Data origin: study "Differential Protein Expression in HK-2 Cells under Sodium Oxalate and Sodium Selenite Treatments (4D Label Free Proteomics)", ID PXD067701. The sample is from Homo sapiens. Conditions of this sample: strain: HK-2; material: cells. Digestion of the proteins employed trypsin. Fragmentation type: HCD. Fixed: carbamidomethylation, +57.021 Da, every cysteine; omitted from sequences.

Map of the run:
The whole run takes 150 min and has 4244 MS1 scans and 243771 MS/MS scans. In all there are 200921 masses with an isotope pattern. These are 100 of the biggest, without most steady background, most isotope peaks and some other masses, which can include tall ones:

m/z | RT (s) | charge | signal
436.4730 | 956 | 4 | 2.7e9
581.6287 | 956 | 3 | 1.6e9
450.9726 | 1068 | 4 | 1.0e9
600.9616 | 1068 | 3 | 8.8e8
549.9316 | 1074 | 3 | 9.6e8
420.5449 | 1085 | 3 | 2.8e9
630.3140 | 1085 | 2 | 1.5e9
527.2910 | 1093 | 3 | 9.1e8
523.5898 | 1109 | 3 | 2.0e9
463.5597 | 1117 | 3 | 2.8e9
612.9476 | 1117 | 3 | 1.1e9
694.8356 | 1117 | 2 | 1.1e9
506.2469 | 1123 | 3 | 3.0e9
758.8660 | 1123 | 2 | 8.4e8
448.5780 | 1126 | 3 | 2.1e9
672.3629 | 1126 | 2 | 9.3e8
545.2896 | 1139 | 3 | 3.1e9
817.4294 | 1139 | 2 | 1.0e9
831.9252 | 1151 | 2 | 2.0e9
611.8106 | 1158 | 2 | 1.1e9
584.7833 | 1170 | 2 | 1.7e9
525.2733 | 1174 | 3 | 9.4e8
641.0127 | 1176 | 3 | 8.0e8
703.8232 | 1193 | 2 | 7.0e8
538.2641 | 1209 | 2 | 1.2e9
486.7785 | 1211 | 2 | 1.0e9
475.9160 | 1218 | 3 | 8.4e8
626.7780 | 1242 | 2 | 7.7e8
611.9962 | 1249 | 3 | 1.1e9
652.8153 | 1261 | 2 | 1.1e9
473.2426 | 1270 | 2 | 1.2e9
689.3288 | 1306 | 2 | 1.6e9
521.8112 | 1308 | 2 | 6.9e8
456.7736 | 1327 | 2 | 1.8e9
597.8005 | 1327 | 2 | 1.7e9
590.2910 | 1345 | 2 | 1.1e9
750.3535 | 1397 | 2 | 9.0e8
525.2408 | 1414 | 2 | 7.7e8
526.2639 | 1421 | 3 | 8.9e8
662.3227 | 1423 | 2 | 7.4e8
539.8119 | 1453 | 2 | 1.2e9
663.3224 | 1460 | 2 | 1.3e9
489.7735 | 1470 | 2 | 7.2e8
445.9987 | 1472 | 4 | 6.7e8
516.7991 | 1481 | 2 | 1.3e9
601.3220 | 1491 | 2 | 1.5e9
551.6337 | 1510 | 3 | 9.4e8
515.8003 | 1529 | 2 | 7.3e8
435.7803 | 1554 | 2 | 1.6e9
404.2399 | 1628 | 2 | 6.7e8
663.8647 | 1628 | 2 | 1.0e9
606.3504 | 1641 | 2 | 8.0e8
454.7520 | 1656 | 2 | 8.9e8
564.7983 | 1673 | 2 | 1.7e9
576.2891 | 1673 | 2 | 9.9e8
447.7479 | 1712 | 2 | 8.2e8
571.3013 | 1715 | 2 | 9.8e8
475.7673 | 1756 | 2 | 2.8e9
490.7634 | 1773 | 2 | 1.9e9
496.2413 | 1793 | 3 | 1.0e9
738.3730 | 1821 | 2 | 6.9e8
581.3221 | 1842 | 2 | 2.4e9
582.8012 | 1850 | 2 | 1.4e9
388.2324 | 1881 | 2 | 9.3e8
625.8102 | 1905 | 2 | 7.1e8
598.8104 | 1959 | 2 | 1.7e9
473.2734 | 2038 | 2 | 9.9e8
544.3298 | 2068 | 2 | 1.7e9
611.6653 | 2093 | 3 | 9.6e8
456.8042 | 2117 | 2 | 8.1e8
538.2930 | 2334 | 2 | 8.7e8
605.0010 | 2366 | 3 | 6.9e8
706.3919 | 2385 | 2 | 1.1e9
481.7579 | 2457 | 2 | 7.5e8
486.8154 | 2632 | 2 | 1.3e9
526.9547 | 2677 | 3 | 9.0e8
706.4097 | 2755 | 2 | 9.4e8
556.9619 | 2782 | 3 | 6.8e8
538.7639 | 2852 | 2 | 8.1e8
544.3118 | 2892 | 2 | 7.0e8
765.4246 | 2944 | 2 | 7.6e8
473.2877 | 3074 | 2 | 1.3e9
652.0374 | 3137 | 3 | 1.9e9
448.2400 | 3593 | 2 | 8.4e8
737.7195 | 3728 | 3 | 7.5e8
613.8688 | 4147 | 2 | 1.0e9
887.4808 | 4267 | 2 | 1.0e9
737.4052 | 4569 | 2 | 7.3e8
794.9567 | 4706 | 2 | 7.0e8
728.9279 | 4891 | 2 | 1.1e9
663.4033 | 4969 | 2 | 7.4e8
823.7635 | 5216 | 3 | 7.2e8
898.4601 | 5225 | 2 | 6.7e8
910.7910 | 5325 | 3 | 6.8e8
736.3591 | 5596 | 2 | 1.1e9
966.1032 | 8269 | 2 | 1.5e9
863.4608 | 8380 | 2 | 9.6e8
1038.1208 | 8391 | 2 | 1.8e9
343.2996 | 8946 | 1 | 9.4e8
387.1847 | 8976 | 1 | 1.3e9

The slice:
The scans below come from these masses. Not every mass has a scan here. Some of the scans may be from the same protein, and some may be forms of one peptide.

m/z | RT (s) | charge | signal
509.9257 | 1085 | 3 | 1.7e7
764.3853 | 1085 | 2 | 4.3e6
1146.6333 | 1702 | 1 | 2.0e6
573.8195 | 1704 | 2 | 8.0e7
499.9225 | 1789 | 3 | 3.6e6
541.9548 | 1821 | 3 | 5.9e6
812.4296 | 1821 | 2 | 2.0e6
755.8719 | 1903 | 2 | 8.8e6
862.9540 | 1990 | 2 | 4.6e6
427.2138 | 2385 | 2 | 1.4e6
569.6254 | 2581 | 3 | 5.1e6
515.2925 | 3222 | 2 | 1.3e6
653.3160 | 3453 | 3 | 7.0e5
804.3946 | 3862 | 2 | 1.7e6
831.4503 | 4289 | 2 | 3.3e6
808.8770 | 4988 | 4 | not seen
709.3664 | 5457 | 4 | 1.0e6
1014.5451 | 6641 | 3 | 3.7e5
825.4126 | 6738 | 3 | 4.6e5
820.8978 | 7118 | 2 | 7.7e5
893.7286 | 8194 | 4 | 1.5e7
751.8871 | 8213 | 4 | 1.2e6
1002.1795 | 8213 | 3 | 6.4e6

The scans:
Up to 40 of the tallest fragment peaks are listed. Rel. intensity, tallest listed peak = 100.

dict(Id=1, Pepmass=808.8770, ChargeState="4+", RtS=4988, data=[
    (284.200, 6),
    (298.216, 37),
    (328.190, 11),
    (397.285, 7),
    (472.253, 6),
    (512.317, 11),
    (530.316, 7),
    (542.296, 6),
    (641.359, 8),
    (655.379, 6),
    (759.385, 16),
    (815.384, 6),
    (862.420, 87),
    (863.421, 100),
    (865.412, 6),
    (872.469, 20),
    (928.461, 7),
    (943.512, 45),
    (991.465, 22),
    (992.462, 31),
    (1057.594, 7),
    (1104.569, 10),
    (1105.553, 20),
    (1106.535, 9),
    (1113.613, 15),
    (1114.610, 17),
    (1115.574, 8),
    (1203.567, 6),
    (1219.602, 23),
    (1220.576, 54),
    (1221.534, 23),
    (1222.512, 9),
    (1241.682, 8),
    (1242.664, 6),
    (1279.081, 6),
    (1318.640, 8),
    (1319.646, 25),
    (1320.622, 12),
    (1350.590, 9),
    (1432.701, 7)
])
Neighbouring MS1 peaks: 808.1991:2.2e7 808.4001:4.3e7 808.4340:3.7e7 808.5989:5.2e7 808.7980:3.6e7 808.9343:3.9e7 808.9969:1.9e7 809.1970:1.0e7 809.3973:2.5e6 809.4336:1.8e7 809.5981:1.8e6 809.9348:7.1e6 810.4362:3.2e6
Peak labels: none made
Peptide call: unidentified

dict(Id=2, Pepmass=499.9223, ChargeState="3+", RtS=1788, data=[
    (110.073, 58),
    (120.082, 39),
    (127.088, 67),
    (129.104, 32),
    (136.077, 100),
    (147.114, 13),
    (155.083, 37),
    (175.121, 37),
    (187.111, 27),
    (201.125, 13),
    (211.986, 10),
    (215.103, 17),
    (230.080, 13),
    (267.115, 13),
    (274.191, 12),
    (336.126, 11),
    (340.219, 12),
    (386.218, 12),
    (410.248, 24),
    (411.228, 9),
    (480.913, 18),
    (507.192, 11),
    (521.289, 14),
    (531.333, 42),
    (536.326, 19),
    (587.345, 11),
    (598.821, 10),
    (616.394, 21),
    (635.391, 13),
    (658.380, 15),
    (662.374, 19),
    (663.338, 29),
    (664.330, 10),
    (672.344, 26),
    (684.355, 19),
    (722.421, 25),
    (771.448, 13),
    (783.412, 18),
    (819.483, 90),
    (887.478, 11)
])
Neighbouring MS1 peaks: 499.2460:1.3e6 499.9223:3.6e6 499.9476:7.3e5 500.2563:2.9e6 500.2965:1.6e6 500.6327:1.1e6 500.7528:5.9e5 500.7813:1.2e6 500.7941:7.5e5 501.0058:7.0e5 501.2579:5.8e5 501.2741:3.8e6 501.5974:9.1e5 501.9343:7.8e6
Peak labels: y7 (819.483); a2 (127.088); imm. H (110.073); imm. F (120.082); y1 (175.121); b2 (155.083); y11-H2O^2 (663.338); int. SV (187.111); y11^2 (672.344); y7^2 (410.248); y4 (536.326); y12^3 (480.913); int. VT (201.125); y5 (635.391)
Peptide call: GPEEEHPSVTLFR - high
Protein: Aminoacylase-1 (ACY1, Q03154)

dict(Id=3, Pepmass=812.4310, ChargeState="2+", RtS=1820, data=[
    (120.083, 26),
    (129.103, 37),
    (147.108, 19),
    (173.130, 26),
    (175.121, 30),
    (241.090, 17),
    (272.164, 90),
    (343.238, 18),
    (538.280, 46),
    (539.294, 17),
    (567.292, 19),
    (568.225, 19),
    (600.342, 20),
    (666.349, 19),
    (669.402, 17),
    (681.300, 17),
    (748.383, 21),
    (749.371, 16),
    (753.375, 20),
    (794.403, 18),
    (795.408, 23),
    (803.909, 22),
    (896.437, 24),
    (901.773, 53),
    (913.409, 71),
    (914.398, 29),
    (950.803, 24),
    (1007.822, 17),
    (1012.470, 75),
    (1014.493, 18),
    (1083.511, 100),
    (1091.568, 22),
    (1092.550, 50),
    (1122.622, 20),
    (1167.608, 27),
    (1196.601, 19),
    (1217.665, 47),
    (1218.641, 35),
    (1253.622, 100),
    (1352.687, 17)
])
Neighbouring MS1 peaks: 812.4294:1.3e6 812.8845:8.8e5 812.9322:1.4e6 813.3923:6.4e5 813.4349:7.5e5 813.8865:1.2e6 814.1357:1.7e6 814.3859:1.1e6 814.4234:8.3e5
Peak labels: y9 (1083.511); y11 (1253.622); b3 (272.164); y8 (1012.470); y7 (913.409); y4 (538.280); y1 (175.121); parent-NH3^2 (803.909); y6 (753.375); y10 (1196.601); y12 (1352.687)
Peptide call: TGLVGLAVCNTPHER - high
Protein: NADH dehydrogenase [ubiquinone] 1 alpha subcomplex subunit 5 (NDUFA5, Q16718)

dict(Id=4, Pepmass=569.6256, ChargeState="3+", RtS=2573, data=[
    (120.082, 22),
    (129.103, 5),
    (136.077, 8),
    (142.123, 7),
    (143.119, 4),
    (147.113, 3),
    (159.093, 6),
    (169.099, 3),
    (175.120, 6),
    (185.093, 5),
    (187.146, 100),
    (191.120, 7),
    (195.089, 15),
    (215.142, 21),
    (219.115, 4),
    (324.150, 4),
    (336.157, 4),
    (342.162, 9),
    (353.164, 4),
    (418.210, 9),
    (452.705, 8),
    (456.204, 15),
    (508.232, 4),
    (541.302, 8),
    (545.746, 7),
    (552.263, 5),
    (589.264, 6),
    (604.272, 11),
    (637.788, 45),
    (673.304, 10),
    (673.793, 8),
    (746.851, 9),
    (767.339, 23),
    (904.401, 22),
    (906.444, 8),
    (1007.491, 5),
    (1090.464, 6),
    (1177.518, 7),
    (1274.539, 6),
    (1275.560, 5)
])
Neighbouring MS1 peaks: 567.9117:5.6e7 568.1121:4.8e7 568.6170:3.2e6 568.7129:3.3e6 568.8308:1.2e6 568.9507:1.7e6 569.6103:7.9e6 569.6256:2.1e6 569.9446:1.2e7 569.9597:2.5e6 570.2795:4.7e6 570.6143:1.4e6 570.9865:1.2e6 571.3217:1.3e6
Peak labels: imm. F (120.082); y8 (906.444); imm. Y (136.077); y9 (1007.491); y10-NH3^2 (552.263); y1-H2O (129.103); y1 (147.113)
Peptide call: NPDLFITGSYDHTVK - low
Protein: U3 small nucleolar RNA-associated protein 15 homolog (UTP15, Q8TED0), if the peptide is right

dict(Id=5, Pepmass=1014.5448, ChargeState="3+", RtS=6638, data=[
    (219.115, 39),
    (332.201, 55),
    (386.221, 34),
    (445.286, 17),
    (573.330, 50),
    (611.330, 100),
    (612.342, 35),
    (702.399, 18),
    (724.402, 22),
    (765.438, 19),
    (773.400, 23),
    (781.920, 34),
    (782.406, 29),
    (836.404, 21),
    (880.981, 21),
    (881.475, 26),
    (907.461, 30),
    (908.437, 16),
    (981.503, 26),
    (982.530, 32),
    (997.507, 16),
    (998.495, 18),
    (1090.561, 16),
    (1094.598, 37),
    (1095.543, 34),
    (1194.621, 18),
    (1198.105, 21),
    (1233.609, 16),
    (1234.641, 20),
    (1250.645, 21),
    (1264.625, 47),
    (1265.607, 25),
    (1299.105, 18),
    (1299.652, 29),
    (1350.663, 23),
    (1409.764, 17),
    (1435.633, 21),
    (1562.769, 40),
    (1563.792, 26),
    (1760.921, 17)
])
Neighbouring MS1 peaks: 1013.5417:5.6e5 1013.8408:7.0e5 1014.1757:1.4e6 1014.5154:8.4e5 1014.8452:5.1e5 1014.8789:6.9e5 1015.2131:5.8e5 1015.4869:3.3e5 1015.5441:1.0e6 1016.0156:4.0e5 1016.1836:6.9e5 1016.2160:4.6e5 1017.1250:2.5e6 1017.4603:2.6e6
Peak labels: b3 (332.201); y5 (573.330); b11-NH3 (1264.625); b2 (219.115); y21^2 (1198.105); y16^2 (880.981); y16 (1760.921); b4 (445.286); y19^2 (1090.561)
Peptide call: AFLLMASQYQQPHENDVAALLKPISEK - fairly high
Protein: Adenylyl cyclase-associated protein 2 (CAP2, P40123)

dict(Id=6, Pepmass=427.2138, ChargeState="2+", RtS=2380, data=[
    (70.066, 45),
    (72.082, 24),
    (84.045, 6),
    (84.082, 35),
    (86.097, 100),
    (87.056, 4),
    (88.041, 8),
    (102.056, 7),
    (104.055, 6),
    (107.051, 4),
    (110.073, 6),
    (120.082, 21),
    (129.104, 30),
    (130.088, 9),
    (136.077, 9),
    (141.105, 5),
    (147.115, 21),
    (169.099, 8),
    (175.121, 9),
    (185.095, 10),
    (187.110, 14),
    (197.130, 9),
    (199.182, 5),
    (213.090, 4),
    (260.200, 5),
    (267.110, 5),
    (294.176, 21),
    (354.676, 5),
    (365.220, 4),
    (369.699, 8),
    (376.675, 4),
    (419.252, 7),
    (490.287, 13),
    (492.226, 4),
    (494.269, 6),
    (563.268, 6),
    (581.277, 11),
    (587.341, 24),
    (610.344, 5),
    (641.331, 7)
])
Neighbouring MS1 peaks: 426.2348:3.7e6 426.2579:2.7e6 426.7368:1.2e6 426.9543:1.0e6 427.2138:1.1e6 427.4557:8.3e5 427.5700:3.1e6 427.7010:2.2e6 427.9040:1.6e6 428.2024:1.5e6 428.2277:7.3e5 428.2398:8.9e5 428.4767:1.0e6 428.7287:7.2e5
Peak labels: imm. P (70.066); imm. K-NH3 (84.082); y1-H2O (129.104); imm. F (120.082); y2 (294.176); y1 (147.115); a2 (185.095); y1-NH3 (130.088); a1 (88.041); y6^2 (369.699); y5 (641.331); imm. E (102.056); y4 (494.269); imm. E-H2O (84.045); b2 (213.090); y3 (365.220)
Peptide call: DPFEAFK - high
Protein: Aminoacylase-1 (ACY1, Q03154)

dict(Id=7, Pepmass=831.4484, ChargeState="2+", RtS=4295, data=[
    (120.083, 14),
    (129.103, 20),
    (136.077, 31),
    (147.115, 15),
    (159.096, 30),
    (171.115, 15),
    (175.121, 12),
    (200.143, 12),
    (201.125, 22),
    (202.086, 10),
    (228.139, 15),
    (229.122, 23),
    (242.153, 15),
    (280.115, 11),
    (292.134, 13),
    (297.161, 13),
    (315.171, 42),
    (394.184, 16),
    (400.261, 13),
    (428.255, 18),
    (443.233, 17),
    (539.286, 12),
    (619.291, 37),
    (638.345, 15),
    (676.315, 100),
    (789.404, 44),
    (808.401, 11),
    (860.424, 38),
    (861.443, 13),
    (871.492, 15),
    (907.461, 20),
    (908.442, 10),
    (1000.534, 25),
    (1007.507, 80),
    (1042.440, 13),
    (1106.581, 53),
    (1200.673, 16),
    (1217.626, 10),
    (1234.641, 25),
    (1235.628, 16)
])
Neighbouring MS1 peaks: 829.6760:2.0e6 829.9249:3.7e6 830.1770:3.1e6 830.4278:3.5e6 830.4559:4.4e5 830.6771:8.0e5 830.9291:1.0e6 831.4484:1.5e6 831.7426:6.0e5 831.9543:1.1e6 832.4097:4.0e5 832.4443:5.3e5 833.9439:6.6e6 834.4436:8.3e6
Peak labels: y6 (676.315); y9 (1007.507); y10 (1106.581); y7 (789.404); b3 (315.171); y5 (619.291); y11 (1234.641); b2 (201.125); y1-H2O (129.103); b4 (428.255); int. SNLQ (443.233); y3 (394.184); int. NL (228.139); int. LQ (242.153); int. IG (171.115); y1 (147.115); imm. F (120.083); b3-H2O (297.161); a4 (400.261); int. NL-CO (200.143); b5-NH3 (539.286); int. SN (202.086); y11-NH3 (1217.626)
Peptide call: ISNLQVFAIGPQCSK - high
Protein: C-X-C motif chemokine 5 (CXCL5, P42830)

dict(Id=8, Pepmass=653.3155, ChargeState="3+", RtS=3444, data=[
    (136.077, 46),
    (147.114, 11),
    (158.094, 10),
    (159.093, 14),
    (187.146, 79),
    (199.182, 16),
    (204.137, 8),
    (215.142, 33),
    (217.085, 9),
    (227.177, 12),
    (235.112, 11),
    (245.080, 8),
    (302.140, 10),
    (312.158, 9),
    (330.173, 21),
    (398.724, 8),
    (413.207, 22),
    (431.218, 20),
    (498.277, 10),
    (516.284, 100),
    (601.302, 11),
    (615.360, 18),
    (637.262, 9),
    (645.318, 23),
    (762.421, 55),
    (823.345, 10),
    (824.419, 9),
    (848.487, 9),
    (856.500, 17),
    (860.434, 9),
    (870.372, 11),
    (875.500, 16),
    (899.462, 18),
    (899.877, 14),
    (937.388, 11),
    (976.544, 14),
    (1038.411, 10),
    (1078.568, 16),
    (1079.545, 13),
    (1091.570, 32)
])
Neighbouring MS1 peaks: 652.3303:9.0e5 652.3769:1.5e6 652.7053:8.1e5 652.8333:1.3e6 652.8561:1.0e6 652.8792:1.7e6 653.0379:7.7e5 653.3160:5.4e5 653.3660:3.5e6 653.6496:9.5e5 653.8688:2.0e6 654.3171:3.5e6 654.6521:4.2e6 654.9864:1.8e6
Peak labels: imm. W (159.093); a2 (158.094); y6 (860.434)
Peptide call: NAEELGHEAFWEQELR - low
Protein: Ras association domain-containing protein 7 (RASSF7, Q02833), if the peptide is right

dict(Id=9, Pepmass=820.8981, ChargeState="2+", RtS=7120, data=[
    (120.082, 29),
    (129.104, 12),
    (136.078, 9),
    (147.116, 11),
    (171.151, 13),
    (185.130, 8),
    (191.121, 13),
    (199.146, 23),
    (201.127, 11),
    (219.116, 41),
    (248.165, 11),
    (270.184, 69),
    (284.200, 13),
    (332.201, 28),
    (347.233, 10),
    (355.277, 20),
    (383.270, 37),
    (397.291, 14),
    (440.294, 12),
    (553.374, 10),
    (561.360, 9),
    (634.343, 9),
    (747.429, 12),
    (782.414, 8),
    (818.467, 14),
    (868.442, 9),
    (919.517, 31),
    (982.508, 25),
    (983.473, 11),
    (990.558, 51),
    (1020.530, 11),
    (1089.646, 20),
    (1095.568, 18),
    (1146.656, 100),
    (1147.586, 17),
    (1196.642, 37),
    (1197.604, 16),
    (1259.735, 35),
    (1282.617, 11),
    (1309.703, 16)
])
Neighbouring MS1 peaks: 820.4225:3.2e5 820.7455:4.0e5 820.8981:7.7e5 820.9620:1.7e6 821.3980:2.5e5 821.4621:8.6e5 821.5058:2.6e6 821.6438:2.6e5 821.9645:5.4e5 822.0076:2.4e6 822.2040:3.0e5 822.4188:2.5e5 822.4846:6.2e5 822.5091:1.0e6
Peak labels: imm. F (120.082); y1-H2O (129.104); y11 (1282.617)
Peptide call: NPFDFMENISLEGK - low
Protein: Ribonucleoside-diphosphate reductase subunit M2 (RRM2, P31350) (or a close relative), if the peptide is right

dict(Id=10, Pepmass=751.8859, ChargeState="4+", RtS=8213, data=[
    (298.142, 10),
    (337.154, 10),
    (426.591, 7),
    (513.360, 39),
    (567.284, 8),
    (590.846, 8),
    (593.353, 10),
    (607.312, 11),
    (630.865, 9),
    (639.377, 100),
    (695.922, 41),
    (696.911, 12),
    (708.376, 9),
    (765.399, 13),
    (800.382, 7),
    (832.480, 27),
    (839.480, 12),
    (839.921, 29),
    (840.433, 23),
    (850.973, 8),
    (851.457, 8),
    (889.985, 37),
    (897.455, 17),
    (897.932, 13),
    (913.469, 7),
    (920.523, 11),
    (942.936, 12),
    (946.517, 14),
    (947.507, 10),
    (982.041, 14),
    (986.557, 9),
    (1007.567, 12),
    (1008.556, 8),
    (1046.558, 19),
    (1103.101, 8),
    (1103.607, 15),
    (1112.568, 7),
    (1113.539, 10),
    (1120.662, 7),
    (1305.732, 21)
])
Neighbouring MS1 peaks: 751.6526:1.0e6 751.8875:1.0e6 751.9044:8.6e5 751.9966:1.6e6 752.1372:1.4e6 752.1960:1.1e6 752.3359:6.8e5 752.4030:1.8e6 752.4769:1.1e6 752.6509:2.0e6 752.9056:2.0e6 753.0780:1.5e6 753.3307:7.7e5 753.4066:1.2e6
Peak labels: y14^2 (839.921)
Peptide call: EVPAESVTVWIDPLDATQEYTEDLRK - low
Protein: Golgi-resident adenosine 3',5'-bisphosphate 3'-phosphatase (BPNT2, Q9NX62), if the peptide is right

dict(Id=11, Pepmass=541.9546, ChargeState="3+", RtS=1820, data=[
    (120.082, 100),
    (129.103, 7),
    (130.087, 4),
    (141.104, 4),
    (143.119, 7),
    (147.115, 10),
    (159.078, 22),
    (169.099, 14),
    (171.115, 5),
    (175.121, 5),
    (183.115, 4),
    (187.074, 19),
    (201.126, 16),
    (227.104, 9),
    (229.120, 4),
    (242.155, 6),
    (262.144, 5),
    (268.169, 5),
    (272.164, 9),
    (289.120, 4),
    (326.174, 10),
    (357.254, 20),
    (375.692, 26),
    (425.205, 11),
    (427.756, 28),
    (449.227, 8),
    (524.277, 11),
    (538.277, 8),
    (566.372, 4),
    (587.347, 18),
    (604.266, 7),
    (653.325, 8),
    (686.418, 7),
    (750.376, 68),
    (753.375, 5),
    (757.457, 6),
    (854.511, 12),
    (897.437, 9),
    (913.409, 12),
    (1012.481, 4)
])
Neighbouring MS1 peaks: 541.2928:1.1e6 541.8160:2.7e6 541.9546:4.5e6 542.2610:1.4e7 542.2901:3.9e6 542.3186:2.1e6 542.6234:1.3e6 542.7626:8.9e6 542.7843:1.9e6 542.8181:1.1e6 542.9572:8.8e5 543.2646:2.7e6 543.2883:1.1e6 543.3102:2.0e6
The same neutral mass as scan 3, at another charge and at about the same time. The peaks in common include that scan's b3, y1, y4, y6, y7 and y8.
Peak labels: b2 (159.078); y7 (913.409); b3 (272.164); y4 (538.277); y6 (753.375); y1 (175.121); y8 (1012.481)
Peptide call: TGLVGLAVCNTPHER - fairly high
Protein: NADH dehydrogenase [ubiquinone] 1 alpha subcomplex subunit 5 (NDUFA5, Q16718)

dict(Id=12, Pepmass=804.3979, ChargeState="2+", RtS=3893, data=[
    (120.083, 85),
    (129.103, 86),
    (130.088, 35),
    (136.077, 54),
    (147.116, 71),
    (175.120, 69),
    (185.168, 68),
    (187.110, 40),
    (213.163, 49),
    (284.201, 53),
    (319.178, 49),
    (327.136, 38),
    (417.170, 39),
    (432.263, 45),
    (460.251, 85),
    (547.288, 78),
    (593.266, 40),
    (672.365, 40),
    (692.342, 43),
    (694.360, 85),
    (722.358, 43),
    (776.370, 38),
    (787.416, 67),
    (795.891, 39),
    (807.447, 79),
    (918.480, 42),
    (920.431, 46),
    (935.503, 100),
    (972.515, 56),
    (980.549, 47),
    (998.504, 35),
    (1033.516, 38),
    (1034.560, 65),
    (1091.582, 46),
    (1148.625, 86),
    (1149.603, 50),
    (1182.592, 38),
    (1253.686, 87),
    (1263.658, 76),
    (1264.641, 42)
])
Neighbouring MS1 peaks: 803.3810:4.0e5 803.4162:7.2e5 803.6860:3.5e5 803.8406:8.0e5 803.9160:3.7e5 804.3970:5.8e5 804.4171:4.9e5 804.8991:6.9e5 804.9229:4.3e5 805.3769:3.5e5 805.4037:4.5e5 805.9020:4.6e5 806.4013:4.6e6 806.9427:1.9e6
Peak labels: y8 (935.503); y11 (1148.625); y6 (694.360); imm. F (120.083); y7 (807.447); y5 (547.288); y12 (1263.658); y1 (175.120); y9 (1034.560); y3 (319.178); y10 (1091.582); y4 (432.263); y8-NH3 (918.480); parent-NH3^2 (795.891); b4-H2O (327.136)
Peptide call: AGSEDGGVQLFDISGR - high
Protein: U3 small nucleolar RNA-associated protein 15 homolog (UTP15, Q8TED0)

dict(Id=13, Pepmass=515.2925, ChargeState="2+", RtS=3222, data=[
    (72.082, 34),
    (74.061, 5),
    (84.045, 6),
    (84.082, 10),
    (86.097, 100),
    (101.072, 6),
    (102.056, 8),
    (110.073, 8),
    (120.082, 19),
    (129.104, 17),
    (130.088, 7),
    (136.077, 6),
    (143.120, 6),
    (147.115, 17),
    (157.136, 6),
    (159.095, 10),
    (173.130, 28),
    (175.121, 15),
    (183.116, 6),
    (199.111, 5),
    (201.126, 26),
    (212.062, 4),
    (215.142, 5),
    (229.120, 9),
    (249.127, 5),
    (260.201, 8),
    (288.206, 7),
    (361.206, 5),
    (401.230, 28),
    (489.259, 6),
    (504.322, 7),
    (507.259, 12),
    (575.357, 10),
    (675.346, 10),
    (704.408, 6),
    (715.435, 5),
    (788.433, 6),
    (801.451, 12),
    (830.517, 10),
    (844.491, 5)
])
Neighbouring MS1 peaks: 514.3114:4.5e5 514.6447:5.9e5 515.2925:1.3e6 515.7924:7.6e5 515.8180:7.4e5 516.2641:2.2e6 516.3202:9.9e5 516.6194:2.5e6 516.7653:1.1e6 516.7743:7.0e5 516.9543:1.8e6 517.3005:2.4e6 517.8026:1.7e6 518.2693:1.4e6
Peak labels: imm. L/I (86.097); y7^2 (401.230); a2 (201.126); imm. F (120.082); y1 (147.115); y1-H2O (129.104); y7 (801.451); imm. K-NH3 (84.082); y5 (575.357); b2 (229.120); y2 (260.201); imm. E (102.056); y1-NH3 (130.088); y4 (504.322); y6 (704.408); imm. E-H2O (84.045)
Peptide call: LDPEAPFLK - high
Protein: C-X-C motif chemokine 5 (CXCL5, P42830) (or a close relative)

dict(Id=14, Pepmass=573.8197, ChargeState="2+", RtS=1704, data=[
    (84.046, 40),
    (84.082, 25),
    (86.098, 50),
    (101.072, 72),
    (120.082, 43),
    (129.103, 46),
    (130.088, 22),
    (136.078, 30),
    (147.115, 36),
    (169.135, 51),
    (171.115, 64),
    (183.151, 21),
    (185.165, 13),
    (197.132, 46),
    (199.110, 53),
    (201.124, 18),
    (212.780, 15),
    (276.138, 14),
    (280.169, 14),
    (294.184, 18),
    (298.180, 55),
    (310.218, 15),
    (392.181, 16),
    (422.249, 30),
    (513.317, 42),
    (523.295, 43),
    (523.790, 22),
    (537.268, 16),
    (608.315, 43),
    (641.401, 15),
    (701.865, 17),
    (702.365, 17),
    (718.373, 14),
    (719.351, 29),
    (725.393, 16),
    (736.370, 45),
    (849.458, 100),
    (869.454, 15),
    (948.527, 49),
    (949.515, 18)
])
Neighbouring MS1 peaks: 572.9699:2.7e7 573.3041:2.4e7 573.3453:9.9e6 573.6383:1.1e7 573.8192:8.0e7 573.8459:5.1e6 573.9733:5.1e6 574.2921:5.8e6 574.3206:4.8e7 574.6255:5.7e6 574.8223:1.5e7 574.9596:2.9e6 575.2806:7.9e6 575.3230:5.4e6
Peak labels: y7 (849.458); imm. Q (101.072); a2 (171.115); b3 (298.180); b2 (199.110); int. PV-CO (169.135); imm. L/I (86.098); y8 (948.527); y1-H2O (129.103); int. PV (197.132); y6 (736.370); y9^2 (523.295); imm. F (120.082); y5 (608.315); imm. Q-NH3 (84.046); y1 (147.115); y3 (422.249); y6-NH3 (719.351); imm. K-NH3 (84.082); y1-NH3 (130.088); y4 (537.268); b7 (725.393); int. PVL (310.218); int. FQ (276.138); b3-H2O (280.169)
Peptide call: TPVLQADFQK - high
Protein: Hemoglobin subunit beta (HBB, P02070, Bos taurus) (or a close relative), a common contaminant

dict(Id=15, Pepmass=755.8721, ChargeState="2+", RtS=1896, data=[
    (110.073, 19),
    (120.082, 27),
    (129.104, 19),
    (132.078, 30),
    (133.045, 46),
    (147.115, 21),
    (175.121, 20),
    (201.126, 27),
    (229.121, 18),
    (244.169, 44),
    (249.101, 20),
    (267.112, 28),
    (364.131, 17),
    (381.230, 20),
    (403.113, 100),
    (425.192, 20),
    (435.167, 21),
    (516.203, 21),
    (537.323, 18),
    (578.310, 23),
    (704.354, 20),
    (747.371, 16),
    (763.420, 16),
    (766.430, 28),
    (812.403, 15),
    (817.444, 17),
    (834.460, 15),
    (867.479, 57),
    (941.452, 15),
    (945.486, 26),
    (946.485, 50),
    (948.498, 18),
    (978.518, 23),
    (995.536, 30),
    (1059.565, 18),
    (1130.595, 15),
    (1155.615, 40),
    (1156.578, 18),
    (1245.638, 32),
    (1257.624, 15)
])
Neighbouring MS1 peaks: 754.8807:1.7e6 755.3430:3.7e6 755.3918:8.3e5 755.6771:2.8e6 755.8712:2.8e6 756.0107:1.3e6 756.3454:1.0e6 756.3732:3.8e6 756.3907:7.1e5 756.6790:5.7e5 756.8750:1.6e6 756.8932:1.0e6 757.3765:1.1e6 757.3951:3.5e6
Peak labels: none made
Peptide call: unassigned

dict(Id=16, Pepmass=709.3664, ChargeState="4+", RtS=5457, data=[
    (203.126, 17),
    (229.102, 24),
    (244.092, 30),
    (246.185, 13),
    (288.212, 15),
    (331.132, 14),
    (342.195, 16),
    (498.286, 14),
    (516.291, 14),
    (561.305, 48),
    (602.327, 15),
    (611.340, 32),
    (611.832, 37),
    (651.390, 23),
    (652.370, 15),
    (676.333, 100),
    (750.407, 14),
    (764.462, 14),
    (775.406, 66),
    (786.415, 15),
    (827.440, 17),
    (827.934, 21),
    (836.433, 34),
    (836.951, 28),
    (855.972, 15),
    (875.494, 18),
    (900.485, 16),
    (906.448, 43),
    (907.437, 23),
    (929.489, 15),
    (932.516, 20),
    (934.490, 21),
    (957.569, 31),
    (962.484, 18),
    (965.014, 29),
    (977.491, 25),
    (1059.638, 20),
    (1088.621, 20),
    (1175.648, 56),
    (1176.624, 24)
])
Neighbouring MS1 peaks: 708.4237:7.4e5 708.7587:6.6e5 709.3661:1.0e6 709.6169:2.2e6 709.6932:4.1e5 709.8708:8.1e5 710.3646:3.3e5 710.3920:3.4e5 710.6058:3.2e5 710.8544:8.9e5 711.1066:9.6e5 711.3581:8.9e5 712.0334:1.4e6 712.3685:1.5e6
Peak labels: y7 (676.333); y8 (775.406); y6 (561.305); y9 (906.448); b15^2 (836.433); b17^2 (965.014); y10 (977.491); b2 (229.102); b15-NH3^2 (827.934); b15-H2O^2 (827.440); b3 (342.195); b16^2 (929.489); b5 (498.286); b13^2 (750.407); y2 (246.185)
Peptide call: PMLGVIHKPFSEYTAWAMVDGGSNVK - fairly high
Protein: Golgi-resident adenosine 3',5'-bisphosphate 3'-phosphatase (BPNT2, Q9NX62)

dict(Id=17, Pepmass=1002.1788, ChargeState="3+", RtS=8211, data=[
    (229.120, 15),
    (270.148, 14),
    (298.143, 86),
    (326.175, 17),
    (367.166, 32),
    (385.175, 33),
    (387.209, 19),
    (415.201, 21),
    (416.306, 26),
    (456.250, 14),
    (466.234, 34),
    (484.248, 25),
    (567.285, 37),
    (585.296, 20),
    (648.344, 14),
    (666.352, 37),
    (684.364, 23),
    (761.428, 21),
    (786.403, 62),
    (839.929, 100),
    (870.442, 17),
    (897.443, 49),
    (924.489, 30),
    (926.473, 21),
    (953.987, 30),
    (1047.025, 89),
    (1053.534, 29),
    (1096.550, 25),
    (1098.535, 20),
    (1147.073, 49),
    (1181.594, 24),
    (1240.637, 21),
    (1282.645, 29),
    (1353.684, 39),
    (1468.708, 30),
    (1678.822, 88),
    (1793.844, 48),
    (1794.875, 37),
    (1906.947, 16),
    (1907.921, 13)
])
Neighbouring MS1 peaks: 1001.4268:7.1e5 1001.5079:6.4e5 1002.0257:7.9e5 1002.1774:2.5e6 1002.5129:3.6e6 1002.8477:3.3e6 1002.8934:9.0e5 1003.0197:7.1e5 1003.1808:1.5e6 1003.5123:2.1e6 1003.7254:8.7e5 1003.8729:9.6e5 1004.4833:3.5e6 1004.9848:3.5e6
Peak labels: y14^2 (839.929); y17^2 (1047.025); y14 (1678.822); int. PAE (298.143); y15^2 (897.443); y19^2 (1147.073); y11 (1353.684); int. PAES (385.175); y16^2 (953.987); y7 (924.489); y12 (1468.708); y10 (1282.645); y8 (1053.534); y3 (416.306); int. PAESV (484.248); y18^2 (1096.550); y9 (1181.594); int. WID (415.201); y6 (761.428); int. PAESVT (585.296); int. TVW (387.209); b3 (326.175); y16 (1906.947); b2 (229.120)
Peptide call: EVPAESVTVWIDPLDATQEYTEDLRK - high
Protein: Golgi-resident adenosine 3',5'-bisphosphate 3'-phosphatase (BPNT2, Q9NX62)

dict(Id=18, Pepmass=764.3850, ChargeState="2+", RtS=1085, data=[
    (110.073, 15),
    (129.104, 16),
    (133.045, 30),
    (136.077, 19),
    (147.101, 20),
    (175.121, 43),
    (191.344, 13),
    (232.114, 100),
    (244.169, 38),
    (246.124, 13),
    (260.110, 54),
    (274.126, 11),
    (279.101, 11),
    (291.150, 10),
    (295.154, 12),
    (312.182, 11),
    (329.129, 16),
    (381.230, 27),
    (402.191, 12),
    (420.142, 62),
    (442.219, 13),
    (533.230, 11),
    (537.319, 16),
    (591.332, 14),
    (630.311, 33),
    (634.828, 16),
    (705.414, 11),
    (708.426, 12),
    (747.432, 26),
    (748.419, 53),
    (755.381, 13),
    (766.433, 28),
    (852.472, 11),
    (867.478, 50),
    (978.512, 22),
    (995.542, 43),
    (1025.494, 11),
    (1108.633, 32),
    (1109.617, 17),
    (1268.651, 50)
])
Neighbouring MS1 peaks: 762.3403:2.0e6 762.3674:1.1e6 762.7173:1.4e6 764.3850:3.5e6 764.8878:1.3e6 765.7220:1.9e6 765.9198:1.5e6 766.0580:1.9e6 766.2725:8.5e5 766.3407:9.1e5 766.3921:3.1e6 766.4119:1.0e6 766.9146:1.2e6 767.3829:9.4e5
Peak labels: a2 (232.114); b3 (420.142); b2 (260.110); y7-H2O (748.419); y8 (867.478); y11 (1268.651); y9 (995.542); y2 (244.169); y10 (1108.633); a1 (133.045); y7 (766.433); y3 (381.230); y9-NH3 (978.512); y5 (537.319); y1-H2O (129.104); y11^2 (634.828); imm. H (110.073); parent-H2O^2 (755.381); int. CL (274.126); b4 (533.230)
Peptide call: CVCLQTTQGVHPK - high
Protein: C-X-C motif chemokine 5 (CXCL5, P42830)

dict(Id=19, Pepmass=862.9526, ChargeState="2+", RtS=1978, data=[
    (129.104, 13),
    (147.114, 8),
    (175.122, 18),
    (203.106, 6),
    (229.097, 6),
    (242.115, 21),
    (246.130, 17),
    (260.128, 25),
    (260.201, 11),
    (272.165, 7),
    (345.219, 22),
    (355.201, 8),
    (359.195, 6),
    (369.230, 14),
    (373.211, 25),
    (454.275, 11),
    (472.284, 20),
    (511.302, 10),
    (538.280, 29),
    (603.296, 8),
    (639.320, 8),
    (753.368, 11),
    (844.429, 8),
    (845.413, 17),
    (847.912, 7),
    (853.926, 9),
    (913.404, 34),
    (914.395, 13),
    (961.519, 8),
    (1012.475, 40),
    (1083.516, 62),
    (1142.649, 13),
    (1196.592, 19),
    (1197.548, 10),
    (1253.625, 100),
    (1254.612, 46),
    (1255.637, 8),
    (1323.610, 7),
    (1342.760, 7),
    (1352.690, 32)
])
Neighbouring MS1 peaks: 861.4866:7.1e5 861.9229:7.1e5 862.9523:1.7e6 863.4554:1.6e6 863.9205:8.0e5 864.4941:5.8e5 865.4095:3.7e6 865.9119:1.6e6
Compared with scan 3, this peptide measures about 101.04 Da heavier. The peaks in common include scan 3's y4, y6, y7, y8, y9, y10, y11 and y12. Shifted by that mass: scan 3's b3 to 373.211 (b4 here).
Peak labels: y11 (1253.625); y9 (1083.516); y8 (1012.475); y7 (913.404); y12 (1352.690); y4 (538.280); b4 (373.211); b3 (260.128); a4 (345.219); b3-H2O (242.115); b5 (472.284); y10 (1196.592); y1 (175.122); y6 (753.368); b5-H2O (454.275); b6-H2O (511.302); b4-H2O (355.201); y5 (639.320); int. TGL (272.165); b2 (203.106)
Peptide call: TTGLVGLAVCNTPHER - high
Protein: NADH dehydrogenase [ubiquinone] 1 alpha subcomplex subunit 5 (NDUFA5, Q16718)

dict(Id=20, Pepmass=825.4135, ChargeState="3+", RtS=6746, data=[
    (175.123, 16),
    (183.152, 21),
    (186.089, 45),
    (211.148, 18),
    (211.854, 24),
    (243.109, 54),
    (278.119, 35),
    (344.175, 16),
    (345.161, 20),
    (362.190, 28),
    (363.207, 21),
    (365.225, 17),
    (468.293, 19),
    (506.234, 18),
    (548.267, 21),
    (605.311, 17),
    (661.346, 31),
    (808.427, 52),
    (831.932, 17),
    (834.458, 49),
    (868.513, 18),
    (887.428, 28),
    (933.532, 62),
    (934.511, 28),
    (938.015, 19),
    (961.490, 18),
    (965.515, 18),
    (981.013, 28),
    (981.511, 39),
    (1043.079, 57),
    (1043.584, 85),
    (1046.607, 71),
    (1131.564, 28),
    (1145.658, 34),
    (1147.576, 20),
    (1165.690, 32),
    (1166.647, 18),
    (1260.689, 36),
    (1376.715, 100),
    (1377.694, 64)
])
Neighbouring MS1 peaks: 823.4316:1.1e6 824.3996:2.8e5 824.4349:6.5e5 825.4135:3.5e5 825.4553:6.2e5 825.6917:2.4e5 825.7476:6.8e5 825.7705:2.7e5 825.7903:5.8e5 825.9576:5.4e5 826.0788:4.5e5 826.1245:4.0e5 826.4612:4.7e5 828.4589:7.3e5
Peak labels: none made
Peptide call: no confident match

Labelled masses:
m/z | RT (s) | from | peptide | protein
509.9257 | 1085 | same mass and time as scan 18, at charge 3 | CVCLQTTQGVHPK | CXCL5
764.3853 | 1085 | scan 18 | CVCLQTTQGVHPK | CXCL5
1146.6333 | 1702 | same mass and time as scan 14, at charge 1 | TPVLQADFQK | HBB of Bos taurus (or a close relative), a contaminant
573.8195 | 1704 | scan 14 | TPVLQADFQK | HBB of Bos taurus (or a close relative), a contaminant
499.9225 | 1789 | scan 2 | GPEEEHPSVTLFR | ACY1
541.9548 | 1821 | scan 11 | TGLVGLAVCNTPHER | NDUFA5
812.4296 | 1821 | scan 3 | TGLVGLAVCNTPHER | NDUFA5
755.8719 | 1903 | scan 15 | unknown | -
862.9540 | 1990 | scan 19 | TTGLVGLAVCNTPHER | NDUFA5
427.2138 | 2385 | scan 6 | DPFEAFK | ACY1
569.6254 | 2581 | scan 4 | NPDLFITGSYDHTVK (uncertain) | UTP15, if the peptide is right
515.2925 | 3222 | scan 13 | LDPEAPFLK | CXCL5 (or a close relative)
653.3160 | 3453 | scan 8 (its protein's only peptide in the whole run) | NAEELGHEAFWEQELR (uncertain) | RASSF7, if the peptide is right (rests on one peptide)
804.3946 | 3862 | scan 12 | AGSEDGGVQLFDISGR | UTP15
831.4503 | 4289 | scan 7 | ISNLQVFAIGPQCSK | CXCL5
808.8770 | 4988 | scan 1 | unknown | -
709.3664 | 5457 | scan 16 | PMLGVIHKPFSEYTAWAMVDGGSNVK | BPNT2
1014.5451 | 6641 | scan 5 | AFLLMASQYQQPHENDVAALLKPISEK | CAP2
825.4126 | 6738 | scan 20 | unknown | -
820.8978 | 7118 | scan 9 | NPFDFMENISLEGK (uncertain) | RRM2 (or a close relative), if the peptide is right
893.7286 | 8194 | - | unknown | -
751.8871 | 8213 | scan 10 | EVPAESVTVWIDPLDATQEYTEDLRK (uncertain) | BPNT2, if the peptide is right
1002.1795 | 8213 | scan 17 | EVPAESVTVWIDPLDATQEYTEDLRK | BPNT2

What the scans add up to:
- Scans 2 and 6: 2 peptides of Aminoacylase-1 (ACY1, Q03154). These scans cover residues 5-17 and 94-100 of its 408 residues.
- Scans 3, 11 and 19: 2 peptides of NADH dehydrogenase [ubiquinone] 1 alpha subcomplex subunit 5 (NDUFA5, Q16718). These scans cover residues 8-23 of its 116 residues.
- Scans 7, 13 and 18: 3 peptides of C-X-C motif chemokine 5 (CXCL5, P42830). These scans cover residues 49-61, 63-77 and 92-100 of its 114 residues. 1 of the peptides could also come from a close relative.
- Scans 16 and 17: 2 peptides of Golgi-resident adenosine 3',5'-bisphosphate 3'-phosphatase (BPNT2, Q9NX62). These scans cover residues 163-188 and 202-227 of its 359 residues. Scan 10 may belong here too.